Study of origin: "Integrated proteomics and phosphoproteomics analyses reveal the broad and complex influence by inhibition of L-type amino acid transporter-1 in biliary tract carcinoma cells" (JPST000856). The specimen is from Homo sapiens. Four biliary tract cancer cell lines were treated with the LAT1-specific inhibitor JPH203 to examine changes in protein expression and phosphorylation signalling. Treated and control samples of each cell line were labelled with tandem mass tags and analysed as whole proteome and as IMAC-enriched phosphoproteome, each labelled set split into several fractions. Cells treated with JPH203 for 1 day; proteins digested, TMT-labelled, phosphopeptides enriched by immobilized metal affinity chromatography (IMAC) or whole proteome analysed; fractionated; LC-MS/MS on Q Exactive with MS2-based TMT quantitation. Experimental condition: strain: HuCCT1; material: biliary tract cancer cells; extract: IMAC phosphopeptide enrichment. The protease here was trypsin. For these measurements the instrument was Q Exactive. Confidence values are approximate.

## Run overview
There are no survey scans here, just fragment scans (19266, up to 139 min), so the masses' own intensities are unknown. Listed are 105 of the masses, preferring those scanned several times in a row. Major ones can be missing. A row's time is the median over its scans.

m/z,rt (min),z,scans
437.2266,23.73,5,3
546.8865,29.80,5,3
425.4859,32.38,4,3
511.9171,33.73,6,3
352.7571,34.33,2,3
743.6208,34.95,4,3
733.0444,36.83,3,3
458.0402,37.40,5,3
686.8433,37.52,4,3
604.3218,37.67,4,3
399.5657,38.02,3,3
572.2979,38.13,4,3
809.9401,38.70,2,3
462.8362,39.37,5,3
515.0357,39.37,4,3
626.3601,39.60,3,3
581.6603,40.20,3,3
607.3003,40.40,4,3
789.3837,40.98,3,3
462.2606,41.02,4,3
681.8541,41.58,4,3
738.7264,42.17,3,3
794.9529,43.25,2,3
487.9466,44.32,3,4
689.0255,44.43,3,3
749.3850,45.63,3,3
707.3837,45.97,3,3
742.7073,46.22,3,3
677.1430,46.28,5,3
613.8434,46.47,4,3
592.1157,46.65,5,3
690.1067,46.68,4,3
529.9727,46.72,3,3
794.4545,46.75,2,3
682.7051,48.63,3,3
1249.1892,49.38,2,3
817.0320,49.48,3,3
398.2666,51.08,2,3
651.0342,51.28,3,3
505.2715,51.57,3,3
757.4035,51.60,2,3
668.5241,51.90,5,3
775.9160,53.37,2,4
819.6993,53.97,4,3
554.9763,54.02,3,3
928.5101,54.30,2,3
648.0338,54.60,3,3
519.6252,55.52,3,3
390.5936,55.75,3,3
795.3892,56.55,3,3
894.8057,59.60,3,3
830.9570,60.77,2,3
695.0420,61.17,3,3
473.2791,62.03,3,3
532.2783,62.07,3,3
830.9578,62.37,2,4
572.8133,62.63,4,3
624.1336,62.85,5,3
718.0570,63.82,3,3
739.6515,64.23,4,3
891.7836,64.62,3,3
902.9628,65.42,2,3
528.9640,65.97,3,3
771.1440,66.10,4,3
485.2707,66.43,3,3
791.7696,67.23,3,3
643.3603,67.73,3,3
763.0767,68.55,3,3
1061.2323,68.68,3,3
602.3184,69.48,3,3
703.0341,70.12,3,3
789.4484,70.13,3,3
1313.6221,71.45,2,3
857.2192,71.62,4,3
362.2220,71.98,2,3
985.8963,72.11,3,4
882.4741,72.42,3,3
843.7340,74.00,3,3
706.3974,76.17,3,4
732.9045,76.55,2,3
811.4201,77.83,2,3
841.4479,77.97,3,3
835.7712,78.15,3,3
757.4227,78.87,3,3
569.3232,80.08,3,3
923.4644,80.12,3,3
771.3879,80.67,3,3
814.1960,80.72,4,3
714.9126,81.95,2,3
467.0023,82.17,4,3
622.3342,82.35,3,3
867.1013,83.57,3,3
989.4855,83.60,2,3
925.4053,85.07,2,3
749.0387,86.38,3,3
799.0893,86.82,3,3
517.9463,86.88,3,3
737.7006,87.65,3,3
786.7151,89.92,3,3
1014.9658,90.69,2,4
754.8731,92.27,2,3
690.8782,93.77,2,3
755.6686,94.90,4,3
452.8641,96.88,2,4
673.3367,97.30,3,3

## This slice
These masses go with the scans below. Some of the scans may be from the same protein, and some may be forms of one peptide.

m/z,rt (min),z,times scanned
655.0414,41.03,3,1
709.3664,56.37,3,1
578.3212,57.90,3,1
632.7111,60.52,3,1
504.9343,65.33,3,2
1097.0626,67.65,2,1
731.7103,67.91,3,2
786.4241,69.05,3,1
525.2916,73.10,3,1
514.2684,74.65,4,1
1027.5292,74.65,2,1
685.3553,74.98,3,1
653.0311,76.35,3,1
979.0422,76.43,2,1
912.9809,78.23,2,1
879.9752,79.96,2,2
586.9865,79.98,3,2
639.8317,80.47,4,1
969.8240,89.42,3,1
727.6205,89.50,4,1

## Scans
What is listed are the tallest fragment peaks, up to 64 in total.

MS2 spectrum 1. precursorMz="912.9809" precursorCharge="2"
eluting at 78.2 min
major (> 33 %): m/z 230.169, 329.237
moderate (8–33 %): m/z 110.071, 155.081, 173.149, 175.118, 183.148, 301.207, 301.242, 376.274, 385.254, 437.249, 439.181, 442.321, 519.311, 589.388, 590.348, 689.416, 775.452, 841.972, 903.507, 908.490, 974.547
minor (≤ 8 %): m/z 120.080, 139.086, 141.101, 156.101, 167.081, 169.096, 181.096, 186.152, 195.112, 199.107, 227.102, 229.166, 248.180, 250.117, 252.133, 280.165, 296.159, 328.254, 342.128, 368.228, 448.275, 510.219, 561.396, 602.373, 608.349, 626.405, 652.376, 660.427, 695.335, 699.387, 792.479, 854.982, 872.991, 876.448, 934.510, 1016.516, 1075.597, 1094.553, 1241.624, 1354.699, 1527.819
Leading candidate: [TMT6plex]-VLFADQATPTS[Phospho]PIR (confidence 90%); [TMT6plex]-VLFADQATPT[Phospho]SPIR (confidence 10%)
Too few site-determining ions to place the modification firmly.
From: Filamin-A (FLNA, P21333)
Explained peaks, taking the likeliest candidate: 230.169 -> whole tag | 329.237 -> b1 | 301.242 -> a1 | 775.452 -> b5 | 442.321 -> b2 | 175.118 -> y1 | 385.254 -> y3 | 589.388 -> b3 | 974.547 -> b7 | 903.507 -> b6 | 368.228 -> y3-NH3 | 1075.597 -> b8 | 660.427 -> b4 | 120.080 -> imm. F | 561.396 -> a3 | 652.376 -> y6-H3PO4

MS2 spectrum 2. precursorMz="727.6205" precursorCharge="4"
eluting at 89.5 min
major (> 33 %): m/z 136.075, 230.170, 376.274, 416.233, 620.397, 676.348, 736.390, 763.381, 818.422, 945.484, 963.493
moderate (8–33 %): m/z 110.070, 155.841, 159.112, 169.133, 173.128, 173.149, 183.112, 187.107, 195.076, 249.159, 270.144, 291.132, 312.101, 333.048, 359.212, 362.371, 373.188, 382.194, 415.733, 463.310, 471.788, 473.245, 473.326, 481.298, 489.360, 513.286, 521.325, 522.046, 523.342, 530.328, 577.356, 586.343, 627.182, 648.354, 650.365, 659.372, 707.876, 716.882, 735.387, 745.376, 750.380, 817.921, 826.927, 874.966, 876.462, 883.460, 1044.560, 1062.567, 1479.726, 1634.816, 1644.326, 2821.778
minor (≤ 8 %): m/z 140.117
Leading candidate: [TMT6plex]-EGPYSISVLYGDEEVPRS[Phospho]PFK[TMT6plex] (confidence 99%)
From: Filamin-A (FLNA, P21333)
Explained peaks: 230.170 -> whole tag | 763.381 -> b5 | 676.348 -> b4 | 136.075 -> imm. Y | 945.484 -> b7-H2O | 376.274 -> y1 | 416.233 -> b2 | 620.397 -> y3 | 736.390 -> y11-H3PO4++ | 963.493 -> b7 | 745.376 -> b5-H2O | 648.354 -> a4 | 359.212 -> b1 | 735.387 -> a5 | 650.365 -> y9-H3PO4++ | 876.462 -> b6 | 471.788 -> y6-H3PO4++ | 817.921 -> y12-H3PO4++ | 1062.567 -> b8 | 1044.560 -> b8-H2O | 513.286 -> b3 | 159.112 -> internal SV-CO | 1634.816 -> y12-H3PO4 | 187.107 -> internal SV | 707.876 -> y10-H3PO4++ | 523.342 -> y2 | 521.325 -> y7-H3PO4++

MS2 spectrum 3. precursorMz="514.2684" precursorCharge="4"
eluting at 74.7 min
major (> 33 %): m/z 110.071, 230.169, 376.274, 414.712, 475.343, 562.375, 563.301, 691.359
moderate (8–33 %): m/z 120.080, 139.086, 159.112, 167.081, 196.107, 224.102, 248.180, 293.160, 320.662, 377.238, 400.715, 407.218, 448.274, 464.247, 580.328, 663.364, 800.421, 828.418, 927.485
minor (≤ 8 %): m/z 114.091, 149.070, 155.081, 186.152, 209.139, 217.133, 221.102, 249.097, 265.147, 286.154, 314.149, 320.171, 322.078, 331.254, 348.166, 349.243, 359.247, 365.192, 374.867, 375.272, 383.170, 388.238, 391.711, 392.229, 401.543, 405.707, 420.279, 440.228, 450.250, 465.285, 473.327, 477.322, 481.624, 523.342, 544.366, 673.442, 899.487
Leading candidate: [TMT6plex]-FADQHVPGS[Phospho]PFSVK[TMT6plex] (confidence 99%)
From: Filamin-A (FLNA, P21333)
Explained peaks: 376.274 -> y1 | 110.071 -> imm. H | 563.301 -> b3 | 691.359 -> b4 | 562.375 -> y3 | 414.712 -> b5++ | 230.169 -> whole tag | 475.343 -> y2 | 120.080 -> imm. F | 828.418 -> b5 | 464.247 -> b6++ | 377.238 -> b1 | 663.364 -> a4 | 448.274 -> b2 | 927.485 -> b6 | 800.421 -> a5 | 405.707 -> b5-H2O++ | 155.081 -> internal PG | 365.192 -> internal QHV | 349.243 -> a1 | 359.247 -> y1-NH3 | 544.366 -> y3-H2O | 322.078 -> internal PGS[Phospho] | 420.279 -> a2 | 899.487 -> a6

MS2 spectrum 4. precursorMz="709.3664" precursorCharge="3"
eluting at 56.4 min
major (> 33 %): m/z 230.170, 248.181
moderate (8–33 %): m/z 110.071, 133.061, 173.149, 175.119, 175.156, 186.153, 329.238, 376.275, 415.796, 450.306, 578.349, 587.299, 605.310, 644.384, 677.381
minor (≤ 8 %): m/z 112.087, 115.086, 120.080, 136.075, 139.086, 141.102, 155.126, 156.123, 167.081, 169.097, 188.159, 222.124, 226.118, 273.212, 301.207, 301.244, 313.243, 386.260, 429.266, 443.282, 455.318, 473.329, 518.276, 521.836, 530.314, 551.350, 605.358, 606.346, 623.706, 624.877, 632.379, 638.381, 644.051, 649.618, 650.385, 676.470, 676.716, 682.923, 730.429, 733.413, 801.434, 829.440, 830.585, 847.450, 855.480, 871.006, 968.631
Leading candidate: [TMT6plex]-VGGYATS[Phospho]PSS[Phospho]PK[TMT6plex]K[TMT6plex] (confidence 60%); [TMT6plex]-VGGYATSPS[Phospho]S[Phospho]PK[TMT6plex]K[TMT6plex] (confidence 20%); [TMT6plex]-VGGYAT[Phospho]SPSS[Phospho]PK[TMT6plex]K[TMT6plex] (confidence 20%)
Too few site-determining ions to place the modification firmly.
From: Isoform 2 of Echinoderm microtubule-associated protein-like 2 (EML2, O95834-2) (or a close relative)
Explained peaks, taking the likeliest candidate: 230.170 -> whole tag | 415.796 -> y3++ | 376.275 -> y1 | 677.381 -> b5 | 329.238 -> b1 | 450.306 -> y4-H3PO4++ | 578.349 -> a4 | 606.346 -> b4 | 386.260 -> b2 | 301.244 -> a1 | 136.075 -> imm. Y | 847.450 -> b7-H3PO4 | 830.585 -> y3 | 443.282 -> b3

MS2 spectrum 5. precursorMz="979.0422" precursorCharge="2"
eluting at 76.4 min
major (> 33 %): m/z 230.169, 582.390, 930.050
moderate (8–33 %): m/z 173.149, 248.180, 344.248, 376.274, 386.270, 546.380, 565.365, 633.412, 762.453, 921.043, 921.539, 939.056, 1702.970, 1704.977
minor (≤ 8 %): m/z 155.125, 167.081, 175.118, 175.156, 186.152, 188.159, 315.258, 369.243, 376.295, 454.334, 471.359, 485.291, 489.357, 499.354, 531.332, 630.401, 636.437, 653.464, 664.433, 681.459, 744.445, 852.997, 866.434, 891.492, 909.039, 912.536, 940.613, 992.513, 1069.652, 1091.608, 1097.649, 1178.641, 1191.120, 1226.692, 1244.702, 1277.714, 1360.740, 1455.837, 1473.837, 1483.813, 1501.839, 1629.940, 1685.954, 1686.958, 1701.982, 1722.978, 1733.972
Leading candidate: [TMT6plex]-RLT[Phospho]VSSLQ[Deamidated]ESGLK[TMT6plex] (confidence 90%)
From: Filamin-A (FLNA, P21333)
Explained peaks: 930.050 -> parent-H3PO4++ | 230.169 -> whole tag | 582.390 -> b3-H3PO4 | 376.274 -> y1 | 386.270 -> b1 | 633.412 -> y4 | 762.453 -> y5 | 546.380 -> y3 | 1178.641 -> y9 | 489.357 -> y2 | 681.459 -> b4-H3PO4 | 1277.714 -> y10 | 1473.837 -> y12-H3PO4 | 1226.692 -> b9-H3PO4 | 891.492 -> y6 | 1091.608 -> y8 | 1097.649 -> b8-H3PO4 | 1360.740 -> y11-H3PO4 | 471.359 -> a2 | 1483.813 -> b12-H3PO4 | 499.354 -> b2 | 744.445 -> y5-H2O

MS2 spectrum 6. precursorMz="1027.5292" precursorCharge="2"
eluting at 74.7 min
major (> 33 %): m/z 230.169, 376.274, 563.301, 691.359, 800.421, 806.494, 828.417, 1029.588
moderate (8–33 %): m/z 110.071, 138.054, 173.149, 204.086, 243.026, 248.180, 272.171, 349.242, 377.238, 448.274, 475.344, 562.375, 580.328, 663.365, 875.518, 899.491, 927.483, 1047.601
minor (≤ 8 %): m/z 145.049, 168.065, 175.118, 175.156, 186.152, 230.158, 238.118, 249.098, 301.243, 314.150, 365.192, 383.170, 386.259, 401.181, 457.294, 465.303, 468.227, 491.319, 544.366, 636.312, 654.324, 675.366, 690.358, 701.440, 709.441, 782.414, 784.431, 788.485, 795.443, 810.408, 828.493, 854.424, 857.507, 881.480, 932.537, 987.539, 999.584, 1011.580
Same neutral mass as scan 3, in a different charge state and at about the same time. Recurring here: scan 3's b2, b3, b4, b5, b6, y1, y2 and y3.
Leading candidate: [TMT6plex]-FADQHVPGS[Phospho]PFSVK[TMT6plex] (confidence 99%)
From: Filamin-A (FLNA, P21333)
Explained peaks: 828.417 -> b5 | 563.301 -> b3 | 230.169 -> whole tag | 800.421 -> a5 | 691.359 -> b4 | 376.274 -> y1 | 1029.588 -> y8-H3PO4 | 806.494 -> y5 | 927.483 -> b6 | 875.518 -> y6-H3PO4 | 562.375 -> y3 | 475.344 -> y2 | 377.238 -> b1 | 110.071 -> imm. H | 663.365 -> a4 | 448.274 -> b2 | 899.491 -> a6 | 349.242 -> a1 | 788.485 -> y5-H2O | 932.537 -> y7-H3PO4 | 810.408 -> b5-H2O | 544.366 -> y3-H2O | 365.192 -> internal QHV | 709.441 -> y4

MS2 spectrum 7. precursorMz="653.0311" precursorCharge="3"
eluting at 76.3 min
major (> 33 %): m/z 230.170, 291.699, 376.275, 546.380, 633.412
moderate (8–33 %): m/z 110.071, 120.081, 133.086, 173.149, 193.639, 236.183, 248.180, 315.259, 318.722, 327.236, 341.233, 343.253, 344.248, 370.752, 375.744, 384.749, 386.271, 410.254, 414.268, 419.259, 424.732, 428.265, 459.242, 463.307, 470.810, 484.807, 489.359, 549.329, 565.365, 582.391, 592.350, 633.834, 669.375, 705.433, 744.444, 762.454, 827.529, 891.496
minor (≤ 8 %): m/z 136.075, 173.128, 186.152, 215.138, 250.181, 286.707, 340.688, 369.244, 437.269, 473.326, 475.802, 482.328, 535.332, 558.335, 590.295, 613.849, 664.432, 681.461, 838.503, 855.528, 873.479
Leading candidate: [TMT6plex]-RLT[Phospho]VSSLQESGLK[TMT6plex] via the M+1 peak (confidence 98%)
From: Filamin-A (FLNA, P21333)
Explained peaks: 291.699 -> b3-H3PO4++ | 376.275 -> y1 | 230.170 -> whole tag | 633.412 -> y4 | 546.380 -> y3 | 341.233 -> b4-H3PO4++ | 193.639 -> b1++ | 489.359 -> y2 | 762.454 -> y5 | 582.391 -> b3-H3PO4 | 428.265 -> b6-H3PO4++ | 384.749 -> b5-H3PO4++ | 386.271 -> b1 | 744.444 -> y5-H2O | 424.732 -> b5-H2O++ | 484.807 -> b7-H3PO4++ | 855.528 -> b6-H3PO4 | 340.688 -> b3++ | 873.479 -> y6-NH3 | 482.328 -> b2-NH3 | 681.461 -> b4-H3PO4 | 250.181 -> b2++

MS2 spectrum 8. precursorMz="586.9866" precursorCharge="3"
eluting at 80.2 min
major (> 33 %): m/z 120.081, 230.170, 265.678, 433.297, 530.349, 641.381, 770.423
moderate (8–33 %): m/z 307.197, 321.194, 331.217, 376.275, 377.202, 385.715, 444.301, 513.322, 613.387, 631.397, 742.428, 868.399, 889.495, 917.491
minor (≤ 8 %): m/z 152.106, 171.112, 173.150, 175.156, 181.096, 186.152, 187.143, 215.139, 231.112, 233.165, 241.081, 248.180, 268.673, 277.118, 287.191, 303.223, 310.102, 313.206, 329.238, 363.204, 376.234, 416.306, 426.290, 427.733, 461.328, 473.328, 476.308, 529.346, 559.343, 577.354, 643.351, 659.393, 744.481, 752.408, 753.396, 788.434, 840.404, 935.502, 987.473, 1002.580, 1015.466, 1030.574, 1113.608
Leading candidate: [TMT6plex]-TIS[Phospho]QEFLTPGK[TMT6plex] (confidence 99%)
From: Nexilin (NEXN, Q0ZGT2)
Explained peaks: 530.349 -> y3 | 120.081 -> imm. F | 433.297 -> y2 | 770.423 -> b5-H3PO4 | 265.678 -> y3++ | 230.170 -> whole tag | 641.381 -> b4-H3PO4 | 376.275 -> y1 | 331.217 -> b1 | 513.322 -> b3-H3PO4 | 917.491 -> b6-H3PO4 | 631.397 -> y4 | 868.399 -> b5 | 444.301 -> b2 | 613.387 -> y4-H2O | 307.197 -> y4-H2O++ | 215.139 -> internal LT | 303.223 -> a1 | 416.306 -> a2 | 1015.466 -> b6 | 1002.580 -> y7-H2O | 840.404 -> a5 | 744.481 -> y5 | 987.473 -> a6 | 426.290 -> b2-H2O | 1030.574 -> b7-H3PO4 | 277.118 -> internal EF | 187.143 -> internal LT-CO

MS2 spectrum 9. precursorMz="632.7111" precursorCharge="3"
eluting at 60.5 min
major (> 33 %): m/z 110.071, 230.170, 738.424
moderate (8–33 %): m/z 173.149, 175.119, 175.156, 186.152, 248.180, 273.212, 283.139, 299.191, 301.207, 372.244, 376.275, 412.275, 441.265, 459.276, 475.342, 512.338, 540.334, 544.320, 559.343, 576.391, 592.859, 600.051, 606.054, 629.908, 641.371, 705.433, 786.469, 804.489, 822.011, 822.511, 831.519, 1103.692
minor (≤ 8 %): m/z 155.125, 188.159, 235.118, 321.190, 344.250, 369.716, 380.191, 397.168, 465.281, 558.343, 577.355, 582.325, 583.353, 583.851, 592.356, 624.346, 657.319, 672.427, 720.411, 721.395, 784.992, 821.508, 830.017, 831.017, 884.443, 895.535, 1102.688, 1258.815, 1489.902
Leading candidate: [TMT6plex]-AAS[Phospho]VPK[TMT6plex]VETVK[TMT6plex] (confidence 99%)
From: Eukaryotic translation initiation factor 5 (EIF5, P55010)
Explained peaks: 230.170 -> whole tag | 600.051 -> parent-H3PO4+++ | 629.908 -> y7++ | 441.265 -> b3-H3PO4 | 376.275 -> y1 | 540.334 -> b4-H3PO4 | 301.207 -> b1 | 273.212 -> a1 | 475.342 -> y2 | 705.433 -> y4 | 576.391 -> y3 | 372.244 -> b2 | 1258.815 -> y7 | 344.250 -> a2

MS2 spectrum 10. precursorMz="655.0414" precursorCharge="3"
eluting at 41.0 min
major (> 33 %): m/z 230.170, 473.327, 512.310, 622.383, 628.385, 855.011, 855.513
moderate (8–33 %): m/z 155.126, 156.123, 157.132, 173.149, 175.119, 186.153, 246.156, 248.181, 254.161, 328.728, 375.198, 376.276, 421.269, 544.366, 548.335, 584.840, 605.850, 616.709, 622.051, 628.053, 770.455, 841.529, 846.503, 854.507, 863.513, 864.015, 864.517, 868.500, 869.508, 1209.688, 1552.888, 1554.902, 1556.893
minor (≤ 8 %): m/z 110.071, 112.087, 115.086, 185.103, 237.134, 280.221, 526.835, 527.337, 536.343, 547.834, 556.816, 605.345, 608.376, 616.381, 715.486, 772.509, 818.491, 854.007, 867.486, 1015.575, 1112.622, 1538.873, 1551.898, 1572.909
Leading candidate: [TMT6plex]-K[TMT6plex]S[Phospho]PPPAK[TMT6plex]DEAR (confidence 50%)
From: NAD-dependent protein deacetylase sirtuin-2 (SIRT2, Q8IXJ6), if the peptide is right
Explained peaks: 622.383 -> parent-H3PO4+++ | 230.170 -> whole tag | 328.728 -> b2-H3PO4++ | 375.198 -> y3 | 605.850 -> y9++ M+1 | 175.119 -> y1 | 1209.688 -> y9 | 246.156 -> y2 | 605.345 -> y9++ | 556.816 -> y8++ | 1112.622 -> y8 | 112.087 -> imm. R-NH3 | 1015.575 -> y7

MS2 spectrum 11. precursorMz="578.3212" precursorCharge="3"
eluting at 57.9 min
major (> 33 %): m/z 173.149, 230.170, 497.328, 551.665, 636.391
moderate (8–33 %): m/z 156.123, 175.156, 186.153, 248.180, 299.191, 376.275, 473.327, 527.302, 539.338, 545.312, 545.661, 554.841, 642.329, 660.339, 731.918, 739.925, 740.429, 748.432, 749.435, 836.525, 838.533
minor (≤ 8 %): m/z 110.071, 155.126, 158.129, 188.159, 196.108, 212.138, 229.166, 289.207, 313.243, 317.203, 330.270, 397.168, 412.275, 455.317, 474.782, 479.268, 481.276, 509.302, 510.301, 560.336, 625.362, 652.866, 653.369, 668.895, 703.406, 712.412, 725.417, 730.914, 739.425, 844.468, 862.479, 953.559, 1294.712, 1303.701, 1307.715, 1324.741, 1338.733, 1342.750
Leading candidate: [TMT6plex]-S[Phospho]LDDK[TMT6plex]PYK[TMT6plex] (confidence 99%)
From: Zinc finger protein 22 (ZNF22, P17026)
Explained peaks: 230.170 -> whole tag | 497.328 -> y4++ | 636.391 -> y3 | 376.275 -> y1 | 545.661 -> parent-H3PO4+++ | 642.329 -> b4-H3PO4 | 527.302 -> b3-H3PO4 | 539.338 -> y2 | 554.841 -> y5++ | 412.275 -> b2-H3PO4 | 397.168 -> b1 | 668.895 -> y7++

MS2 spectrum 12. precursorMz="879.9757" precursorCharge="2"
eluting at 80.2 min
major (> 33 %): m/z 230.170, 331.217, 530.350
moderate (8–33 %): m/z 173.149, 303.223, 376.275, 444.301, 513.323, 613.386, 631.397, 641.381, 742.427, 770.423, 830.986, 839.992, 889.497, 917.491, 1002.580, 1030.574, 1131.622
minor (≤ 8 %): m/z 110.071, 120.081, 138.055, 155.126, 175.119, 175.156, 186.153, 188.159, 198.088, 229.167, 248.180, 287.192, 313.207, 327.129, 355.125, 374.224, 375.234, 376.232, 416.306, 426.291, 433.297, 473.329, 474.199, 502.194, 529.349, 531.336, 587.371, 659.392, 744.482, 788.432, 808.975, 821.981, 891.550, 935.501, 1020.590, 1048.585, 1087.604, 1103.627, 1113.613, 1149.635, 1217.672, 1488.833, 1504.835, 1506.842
The same neutral mass as scan 8, at another charge and at about the same time. Recurring here: that scan's b1, b2, y1, y2, y3, y4 and y5.
Leading candidate: [TMT6plex]-TIS[Phospho]QEFLTPGK[TMT6plex] (confidence 99%)
From: Nexilin (NEXN, Q0ZGT2)
Explained peaks: 530.350 -> y3 | 230.170 -> whole tag | 331.217 -> b1 | 830.986 -> parent-H3PO4++ | 631.397 -> y4 | 376.275 -> y1 | 917.491 -> b6-H3PO4 | 770.423 -> b5-H3PO4 | 513.323 -> b3-H3PO4 | 1030.574 -> b7-H3PO4 | 1131.622 -> b8-H3PO4 | 444.301 -> b2 | 303.223 -> a1 | 613.386 -> y4-H2O | 641.381 -> b4-H3PO4 | 1002.580 -> y7-H2O | 891.550 -> y6 | 416.306 -> a2 | 744.482 -> y5 | 433.297 -> y2 | 120.081 -> imm. F | 426.291 -> b2-H2O | 1020.590 -> y7 | 1217.672 -> y9-H3PO4

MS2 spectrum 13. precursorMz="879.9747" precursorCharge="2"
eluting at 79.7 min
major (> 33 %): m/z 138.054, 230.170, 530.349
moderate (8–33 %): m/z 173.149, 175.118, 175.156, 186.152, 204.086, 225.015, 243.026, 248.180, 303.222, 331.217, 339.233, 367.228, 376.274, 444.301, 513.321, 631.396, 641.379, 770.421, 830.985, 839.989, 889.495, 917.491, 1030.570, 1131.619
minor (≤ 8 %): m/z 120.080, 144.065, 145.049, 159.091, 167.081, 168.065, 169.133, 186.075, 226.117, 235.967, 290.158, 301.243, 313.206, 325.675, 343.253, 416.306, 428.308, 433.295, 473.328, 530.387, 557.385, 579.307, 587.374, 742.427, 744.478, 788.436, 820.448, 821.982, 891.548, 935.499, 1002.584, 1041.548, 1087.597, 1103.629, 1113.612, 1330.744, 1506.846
The same precursor as scan 12. The peaks in common include scan 12's b1, b2, y1, y2, y3, y4, y5 and y6.
Leading candidate: [TMT6plex]-TIS[Phospho]QEFLTPGK[TMT6plex] (confidence 99%)
From: Nexilin (NEXN, Q0ZGT2)
Explained peaks: 230.170 -> whole tag | 530.349 -> y3 | 376.274 -> y1 | 331.217 -> b1 | 830.985 -> parent-H3PO4++ | 770.421 -> b5-H3PO4 | 631.396 -> y4 | 1030.570 -> b7-H3PO4 | 917.491 -> b6-H3PO4 | 513.321 -> b3-H3PO4 | 641.379 -> b4-H3PO4 | 444.301 -> b2 | 303.222 -> a1 | 1131.619 -> b8-H3PO4 | 416.306 -> a2 | 120.080 -> imm. F | 744.478 -> y5 | 433.295 -> y2 | 891.548 -> y6 | 1002.584 -> y7-H2O | 1330.744 -> y10-H3PO4

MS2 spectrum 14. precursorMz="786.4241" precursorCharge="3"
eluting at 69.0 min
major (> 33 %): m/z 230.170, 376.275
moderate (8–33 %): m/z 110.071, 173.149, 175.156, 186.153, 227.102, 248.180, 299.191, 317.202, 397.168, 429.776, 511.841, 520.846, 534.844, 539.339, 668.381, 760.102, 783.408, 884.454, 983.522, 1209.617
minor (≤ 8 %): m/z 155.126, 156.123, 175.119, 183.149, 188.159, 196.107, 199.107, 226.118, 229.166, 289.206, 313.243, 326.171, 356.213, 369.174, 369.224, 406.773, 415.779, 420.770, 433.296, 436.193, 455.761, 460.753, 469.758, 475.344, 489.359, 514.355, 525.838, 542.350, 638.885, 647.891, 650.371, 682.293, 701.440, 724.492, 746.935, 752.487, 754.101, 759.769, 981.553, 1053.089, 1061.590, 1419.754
Leading candidate: [TMT6plex]-S[Phospho]PSK[TMT6plex]PLPEVTDEYK[TMT6plex] (confidence 95%)
From: Lupus La protein (SSB, P05455)
Explained peaks: 230.170 -> whole tag | 376.275 -> y1 | 668.381 -> y3 | 539.339 -> y2 | 1209.617 -> y8 | 397.168 -> b1 | 884.454 -> y5 | 783.408 -> y4 | 983.522 -> y6 | 1419.754 -> y10 | 525.838 -> b6-H3PO4++ | 542.350 -> internal PSK[TMT6plex] | 420.770 -> b4-H3PO4++ | 752.487 -> internal PSK[TMT6plex]PL | 650.371 -> y3-H2O | 326.171 -> internal PEV | 638.885 -> b8-H3PO4++ | 469.758 -> b4++ | 460.753 -> b4-H2O++ | 369.174 -> a1

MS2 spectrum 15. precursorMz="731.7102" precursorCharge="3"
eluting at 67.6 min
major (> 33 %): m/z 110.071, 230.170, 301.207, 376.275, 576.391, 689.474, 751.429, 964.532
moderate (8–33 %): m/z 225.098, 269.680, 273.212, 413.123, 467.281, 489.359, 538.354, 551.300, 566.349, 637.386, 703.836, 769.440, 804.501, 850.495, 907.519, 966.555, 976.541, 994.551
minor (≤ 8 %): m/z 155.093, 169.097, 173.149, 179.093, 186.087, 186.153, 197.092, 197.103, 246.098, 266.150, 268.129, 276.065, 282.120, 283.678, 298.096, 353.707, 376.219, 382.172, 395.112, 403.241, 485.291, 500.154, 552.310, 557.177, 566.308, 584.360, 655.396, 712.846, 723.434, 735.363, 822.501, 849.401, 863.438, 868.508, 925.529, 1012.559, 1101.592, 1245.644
Leading candidate: [TMT6plex]-APS[Phospho]VANVGSHC[Carbamidomethyl]DLSLK[TMT6plex] (confidence 98%)
From: Filamin-A (FLNA, P21333)
Explained peaks: 110.071 -> imm. H | 230.170 -> whole tag | 301.207 -> b1 | 376.275 -> y1 | 576.391 -> y3 | 964.532 -> y6 | 751.429 -> b6-H3PO4 | 689.474 -> y4 | 804.501 -> y5 | 273.212 -> a1 | 566.349 -> b4-H3PO4 | 489.359 -> y2 | 467.281 -> b3-H3PO4 | 637.386 -> b5-H3PO4 | 994.551 -> b9-H3PO4 | 907.519 -> b8-H3PO4 | 551.300 -> y7++ | 225.098 -> internal SH | 850.495 -> b7-H3PO4 | 703.836 -> b12-H3PO4++ | 413.123 -> internal HC[Carbamidomethyl]D | 197.103 -> internal SH-CO | 298.096 -> internal HC[Carbamidomethyl] | 1245.644 -> y9 | 1101.592 -> y7 | 735.363 -> b5 | 186.087 -> internal AN | 276.065 -> internal C[Carbamidomethyl]D | 849.401 -> b6 | 566.308 -> b10-H3PO4++ | 282.120 -> internal GSH | 500.154 -> internal SHC[Carbamidomethyl]D

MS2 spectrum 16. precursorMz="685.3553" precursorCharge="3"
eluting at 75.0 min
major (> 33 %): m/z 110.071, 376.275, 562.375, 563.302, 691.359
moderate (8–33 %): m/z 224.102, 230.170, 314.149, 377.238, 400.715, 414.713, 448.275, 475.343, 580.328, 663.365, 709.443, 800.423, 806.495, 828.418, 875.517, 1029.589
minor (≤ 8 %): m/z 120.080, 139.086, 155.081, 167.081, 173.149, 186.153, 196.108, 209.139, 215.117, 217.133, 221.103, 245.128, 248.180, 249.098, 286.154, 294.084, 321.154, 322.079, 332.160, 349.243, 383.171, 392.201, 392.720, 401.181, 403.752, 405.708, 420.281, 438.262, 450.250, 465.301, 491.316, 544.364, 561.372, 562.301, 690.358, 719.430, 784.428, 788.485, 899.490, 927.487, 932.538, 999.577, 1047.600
Same neutral mass as scan 6, at another charge and at about the same time. The peaks in common include that scan's b4, b5, b6, y1, y2, y3, y4 and y5.
Leading candidate: [TMT6plex]-FADQHVPGS[Phospho]PFSVK[TMT6plex] (confidence 99%)
From: Filamin-A (FLNA, P21333)
Explained peaks: 691.359 -> b4 | 110.071 -> imm. H | 563.302 -> b3 | 562.375 -> y3 | 376.275 -> y1 | 828.418 -> b5 | 230.170 -> whole tag | 314.149 -> internal PFS-H2O | 806.495 -> y5 | 800.423 -> a5 | 663.365 -> a4 | 475.343 -> y2 | 709.443 -> y4 | 414.713 -> b5++ | 875.517 -> y6-H3PO4 | 377.238 -> b1 | 448.275 -> b2 | 1029.589 -> y8-H3PO4 | 322.079 -> internal PGS[Phospho] | 217.133 -> internal PF-CO | 155.081 -> internal PG | 438.262 -> y6-H3PO4++ | 932.538 -> y7-H3PO4 | 349.243 -> a1 | 927.487 -> b6 | 245.128 -> internal PF | 899.490 -> a6 | 120.080 -> imm. F | 332.160 -> internal PFS | 544.364 -> y3-H2O | 405.708 -> b5-H2O++ | 420.281 -> a2 | 403.752 -> y5++ | 788.485 -> y5-H2O

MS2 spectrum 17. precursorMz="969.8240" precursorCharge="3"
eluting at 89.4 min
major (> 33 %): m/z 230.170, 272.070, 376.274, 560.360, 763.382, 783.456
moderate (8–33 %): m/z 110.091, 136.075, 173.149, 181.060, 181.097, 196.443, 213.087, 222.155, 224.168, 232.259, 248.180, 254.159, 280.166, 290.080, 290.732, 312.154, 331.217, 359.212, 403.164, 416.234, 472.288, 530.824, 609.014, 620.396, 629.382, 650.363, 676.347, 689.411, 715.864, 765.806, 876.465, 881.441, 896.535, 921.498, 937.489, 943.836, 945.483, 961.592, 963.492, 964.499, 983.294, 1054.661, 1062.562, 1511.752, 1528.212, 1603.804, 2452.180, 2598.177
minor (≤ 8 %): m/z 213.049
Same neutral mass as scan 2, in a different charge state and at about the same time. The peaks in common include scan 2's b2, b4, b5, b6, b7, b8, y1 and y3.
Leading candidate: [TMT6plex]-EGPYSISVLYGDEEVPRS[Phospho]PFK[TMT6plex] (confidence 98%)
From: Filamin-A (FLNA, P21333)
Explained peaks: 230.170 -> whole tag | 376.274 -> y1 | 763.382 -> b5 | 620.396 -> y3 | 359.212 -> b1 | 416.234 -> b2 | 876.465 -> b6 | 963.492 -> b7 | 331.217 -> a1 | 689.411 -> y4-H3PO4 | 945.483 -> b7-H2O | 136.075 -> imm. Y | 676.347 -> b4 | 650.363 -> y9-H3PO4++ | 1062.562 -> b8

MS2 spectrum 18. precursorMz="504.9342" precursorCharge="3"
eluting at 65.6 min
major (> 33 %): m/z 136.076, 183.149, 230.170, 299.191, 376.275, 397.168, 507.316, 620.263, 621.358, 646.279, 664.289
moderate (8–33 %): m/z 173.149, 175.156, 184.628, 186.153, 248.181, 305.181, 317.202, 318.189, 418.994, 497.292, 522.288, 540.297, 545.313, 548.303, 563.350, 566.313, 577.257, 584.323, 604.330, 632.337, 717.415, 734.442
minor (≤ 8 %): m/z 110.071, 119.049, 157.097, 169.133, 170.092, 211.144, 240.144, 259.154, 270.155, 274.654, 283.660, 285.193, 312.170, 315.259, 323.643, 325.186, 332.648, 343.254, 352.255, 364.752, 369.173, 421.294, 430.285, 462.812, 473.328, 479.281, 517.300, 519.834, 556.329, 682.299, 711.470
Leading candidate: [TMT6plex]-S[Phospho]PTSPLNMK[TMT6plex] (confidence 98%)
From: SWI/SNF-related matrix-associated actin-dependent regulator of chromatin subfamily A member 1 (SMARCA1, P28370)
Explained peaks: 230.170 -> whole tag | 376.275 -> y1 | 621.358 -> y3 | 397.168 -> b1 | 507.316 -> y2 | 664.289 -> b4-H2O | 604.330 -> y3-NH3 | 577.257 -> b3-H2O | 584.323 -> b4-H3PO4 | 734.442 -> y4 | 717.415 -> y4-NH3 | 497.292 -> b3-H3PO4 | 325.186 -> internal PLN | 369.173 -> a1 | 682.299 -> b4

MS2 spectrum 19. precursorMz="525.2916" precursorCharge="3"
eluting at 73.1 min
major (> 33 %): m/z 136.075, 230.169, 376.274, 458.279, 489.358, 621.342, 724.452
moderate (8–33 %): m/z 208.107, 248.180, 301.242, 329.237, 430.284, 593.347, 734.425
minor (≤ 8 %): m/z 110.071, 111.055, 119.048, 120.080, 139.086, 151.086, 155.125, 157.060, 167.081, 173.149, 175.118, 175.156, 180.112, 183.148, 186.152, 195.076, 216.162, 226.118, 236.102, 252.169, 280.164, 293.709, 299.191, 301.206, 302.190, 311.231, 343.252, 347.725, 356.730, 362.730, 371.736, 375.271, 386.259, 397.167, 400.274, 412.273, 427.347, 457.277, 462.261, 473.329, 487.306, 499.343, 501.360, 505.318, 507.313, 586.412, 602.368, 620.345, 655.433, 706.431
Leading candidate: [TMT6plex]-VEYISS[Phospho]PLK[TMT6plex] (confidence 75%); [TMT6plex]-VEYIS[Phospho]SPLK[TMT6plex] (confidence 25%)
Too few site-determining ions to place the modification firmly.
From: Zinc finger protein 174 (ZNF174, Q15697)
Explained peaks, taking the likeliest candidate: 458.279 -> b2 | 621.342 -> b3 | 376.274 -> y1 | 230.169 -> whole tag | 489.358 -> y2 | 136.075 -> imm. Y | 593.347 -> a3 | 329.237 -> b1 | 430.284 -> a2 | 734.425 -> b4 | 301.242 -> a1 | 586.412 -> y3 | 706.431 -> a4 | 293.709 -> y3++ | 371.736 -> y5-H3PO4++ | 655.433 -> y4-H3PO4

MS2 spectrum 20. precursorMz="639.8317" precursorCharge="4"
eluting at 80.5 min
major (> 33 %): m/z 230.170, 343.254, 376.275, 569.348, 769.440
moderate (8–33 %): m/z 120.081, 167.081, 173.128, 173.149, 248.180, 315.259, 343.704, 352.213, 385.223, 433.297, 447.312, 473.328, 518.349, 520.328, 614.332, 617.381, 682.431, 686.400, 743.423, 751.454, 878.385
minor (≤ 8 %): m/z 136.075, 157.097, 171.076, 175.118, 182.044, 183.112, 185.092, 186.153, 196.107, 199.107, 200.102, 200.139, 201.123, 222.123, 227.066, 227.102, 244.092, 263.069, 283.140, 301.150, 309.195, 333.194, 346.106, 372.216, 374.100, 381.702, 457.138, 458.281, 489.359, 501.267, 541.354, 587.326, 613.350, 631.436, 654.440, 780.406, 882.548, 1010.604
Leading candidate: [TMT6plex]-IPEISIQDM[Oxidation]TAQVTS[Phospho]PSGK[TMT6plex] (confidence 98%)
From: Filamin-A (FLNA, P21333)
Explained peaks: 230.170 -> whole tag | 343.254 -> b1 | 569.348 -> b3 | 376.275 -> y1 | 433.297 -> y2 | 315.259 -> a1 | 520.328 -> y3 | 751.454 -> b5-H2O | 617.381 -> y4 | 682.431 -> b4 | 686.400 -> y5-H3PO4 | 343.704 -> y5-H3PO4++ | 173.128 -> internal IS-CO | 167.081 -> internal PS-H2O | 541.354 -> a3 | 882.548 -> b6 | 263.069 -> internal DM[Oxidation] | 244.092 -> internal QD | 200.102 -> internal AQ | 309.195 -> y4++ | 654.440 -> a4 | 183.112 -> internal IS-H2O | 157.097 -> internal PS-CO | 185.092 -> internal PS | 227.102 -> internal PE | 1010.604 -> b7 | 283.140 -> internal TAQ-H2O | 301.150 -> internal TAQ | 199.107 -> internal PE-CO | 201.123 -> internal IS

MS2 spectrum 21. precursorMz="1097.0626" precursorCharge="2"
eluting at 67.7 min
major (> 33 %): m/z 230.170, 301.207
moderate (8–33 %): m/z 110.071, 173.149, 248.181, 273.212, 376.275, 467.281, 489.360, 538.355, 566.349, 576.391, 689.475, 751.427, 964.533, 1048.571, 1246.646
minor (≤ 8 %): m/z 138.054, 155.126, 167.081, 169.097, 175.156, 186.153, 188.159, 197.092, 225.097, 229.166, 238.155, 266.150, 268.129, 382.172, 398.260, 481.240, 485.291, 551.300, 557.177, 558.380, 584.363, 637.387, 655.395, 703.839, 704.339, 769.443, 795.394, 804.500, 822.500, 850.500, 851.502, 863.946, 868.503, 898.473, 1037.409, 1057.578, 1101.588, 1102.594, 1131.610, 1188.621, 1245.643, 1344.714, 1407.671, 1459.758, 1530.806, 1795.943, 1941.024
Same neutral mass as scan 15, in a different charge state and at about the same time. Shared peaks include that scan's y1, y2, y3, y4, y5, y6, y7 and y9.
Leading candidate: [TMT6plex]-APS[Phospho]VANVGSHC[Carbamidomethyl]DLSLK[TMT6plex] (confidence 98%)
From: Filamin-A (FLNA, P21333)
Explained peaks: 230.170 -> whole tag | 301.207 -> b1 | 273.212 -> a1 | 376.275 -> y1 | 689.475 -> y4 | 467.281 -> b3-H3PO4 | 576.391 -> y3 | 964.533 -> y6 | 489.360 -> y2 | 110.071 -> imm. H | 566.349 -> b4-H3PO4 | 1246.646 -> y9 M+1 | 751.427 -> b6-H3PO4 | 1245.643 -> y9 | 804.500 -> y5 | 1102.594 -> y7 M+1 | 1101.588 -> y7 | 637.387 -> b5-H3PO4 | 398.260 -> b2 | 850.500 -> b7-H3PO4 | 704.339 -> b12-H3PO4++ M+1 | 703.839 -> b12-H3PO4++ | 1344.714 -> y10 | 1131.610 -> b10-H3PO4 | 558.380 -> y3-H2O | 225.097 -> internal SH | 1188.621 -> y8

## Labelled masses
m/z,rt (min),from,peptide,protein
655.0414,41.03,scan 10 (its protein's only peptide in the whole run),[TMT6plex]-K[TMT6plex]S[Phospho]PPPAK[TMT6plex]DEAR (only a guess),"SIRT2, if the peptide is right (rests on one peptide)"
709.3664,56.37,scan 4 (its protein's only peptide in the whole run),[TMT6plex]-VGGYATS[Phospho]PSS[Phospho]PK[TMT6plex]K[TMT6plex] (site uncertain),EML2 (or a close relative) (rests on one peptide)
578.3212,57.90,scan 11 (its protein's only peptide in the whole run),[TMT6plex]-S[Phospho]LDDK[TMT6plex]PYK[TMT6plex],ZNF22 (rests on one peptide)
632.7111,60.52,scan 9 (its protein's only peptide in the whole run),[TMT6plex]-AAS[Phospho]VPK[TMT6plex]VETVK[TMT6plex],EIF5 (rests on one peptide)
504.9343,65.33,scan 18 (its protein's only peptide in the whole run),[TMT6plex]-S[Phospho]PTSPLNMK[TMT6plex],SMARCA1 (rests on one peptide)
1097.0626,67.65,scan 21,[TMT6plex]-APS[Phospho]VANVGSHC[Carbamidomethyl]DLSLK[TMT6plex],FLNA
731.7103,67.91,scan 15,[TMT6plex]-APS[Phospho]VANVGSHC[Carbamidomethyl]DLSLK[TMT6plex],FLNA
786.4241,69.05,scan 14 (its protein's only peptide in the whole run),[TMT6plex]-S[Phospho]PSK[TMT6plex]PLPEVTDEYK[TMT6plex],SSB (rests on one peptide)
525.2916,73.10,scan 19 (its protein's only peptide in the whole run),[TMT6plex]-VEYISS[Phospho]PLK[TMT6plex] (site uncertain),ZNF174 (rests on one peptide)
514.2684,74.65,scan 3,[TMT6plex]-FADQHVPGS[Phospho]PFSVK[TMT6plex],FLNA
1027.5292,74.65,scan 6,[TMT6plex]-FADQHVPGS[Phospho]PFSVK[TMT6plex],FLNA
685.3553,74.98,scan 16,[TMT6plex]-FADQHVPGS[Phospho]PFSVK[TMT6plex],FLNA
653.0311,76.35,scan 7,[TMT6plex]-RLT[Phospho]VSSLQESGLK[TMT6plex] via the M+1 peak,FLNA
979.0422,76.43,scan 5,[TMT6plex]-RLT[Phospho]VSSLQ[Deamidated]ESGLK[TMT6plex],FLNA
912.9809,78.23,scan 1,[TMT6plex]-VLFADQATPTS[Phospho]PIR (site uncertain),FLNA
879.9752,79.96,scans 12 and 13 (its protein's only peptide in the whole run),[TMT6plex]-TIS[Phospho]QEFLTPGK[TMT6plex],NEXN (rests on one peptide)
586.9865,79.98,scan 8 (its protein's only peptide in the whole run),[TMT6plex]-TIS[Phospho]QEFLTPGK[TMT6plex],NEXN (rests on one peptide)
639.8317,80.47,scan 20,[TMT6plex]-IPEISIQDM[Oxidation]TAQVTS[Phospho]PSGK[TMT6plex],FLNA
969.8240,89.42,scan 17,[TMT6plex]-EGPYSISVLYGDEEVPRS[Phospho]PFK[TMT6plex],FLNA
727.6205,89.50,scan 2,[TMT6plex]-EGPYSISVLYGDEEVPRS[Phospho]PFK[TMT6plex],FLNA

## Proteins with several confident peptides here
- Scans 1, 2, 3, 5, 6, 7, 15, 16, 17, 20 and 21: 6 peptides of Filamin-A (FLNA, P21333). These scans cover residues 850-863, 1516-1536, 2120-2133, 2150-2184 and 2334-2346 of its 2647 residues.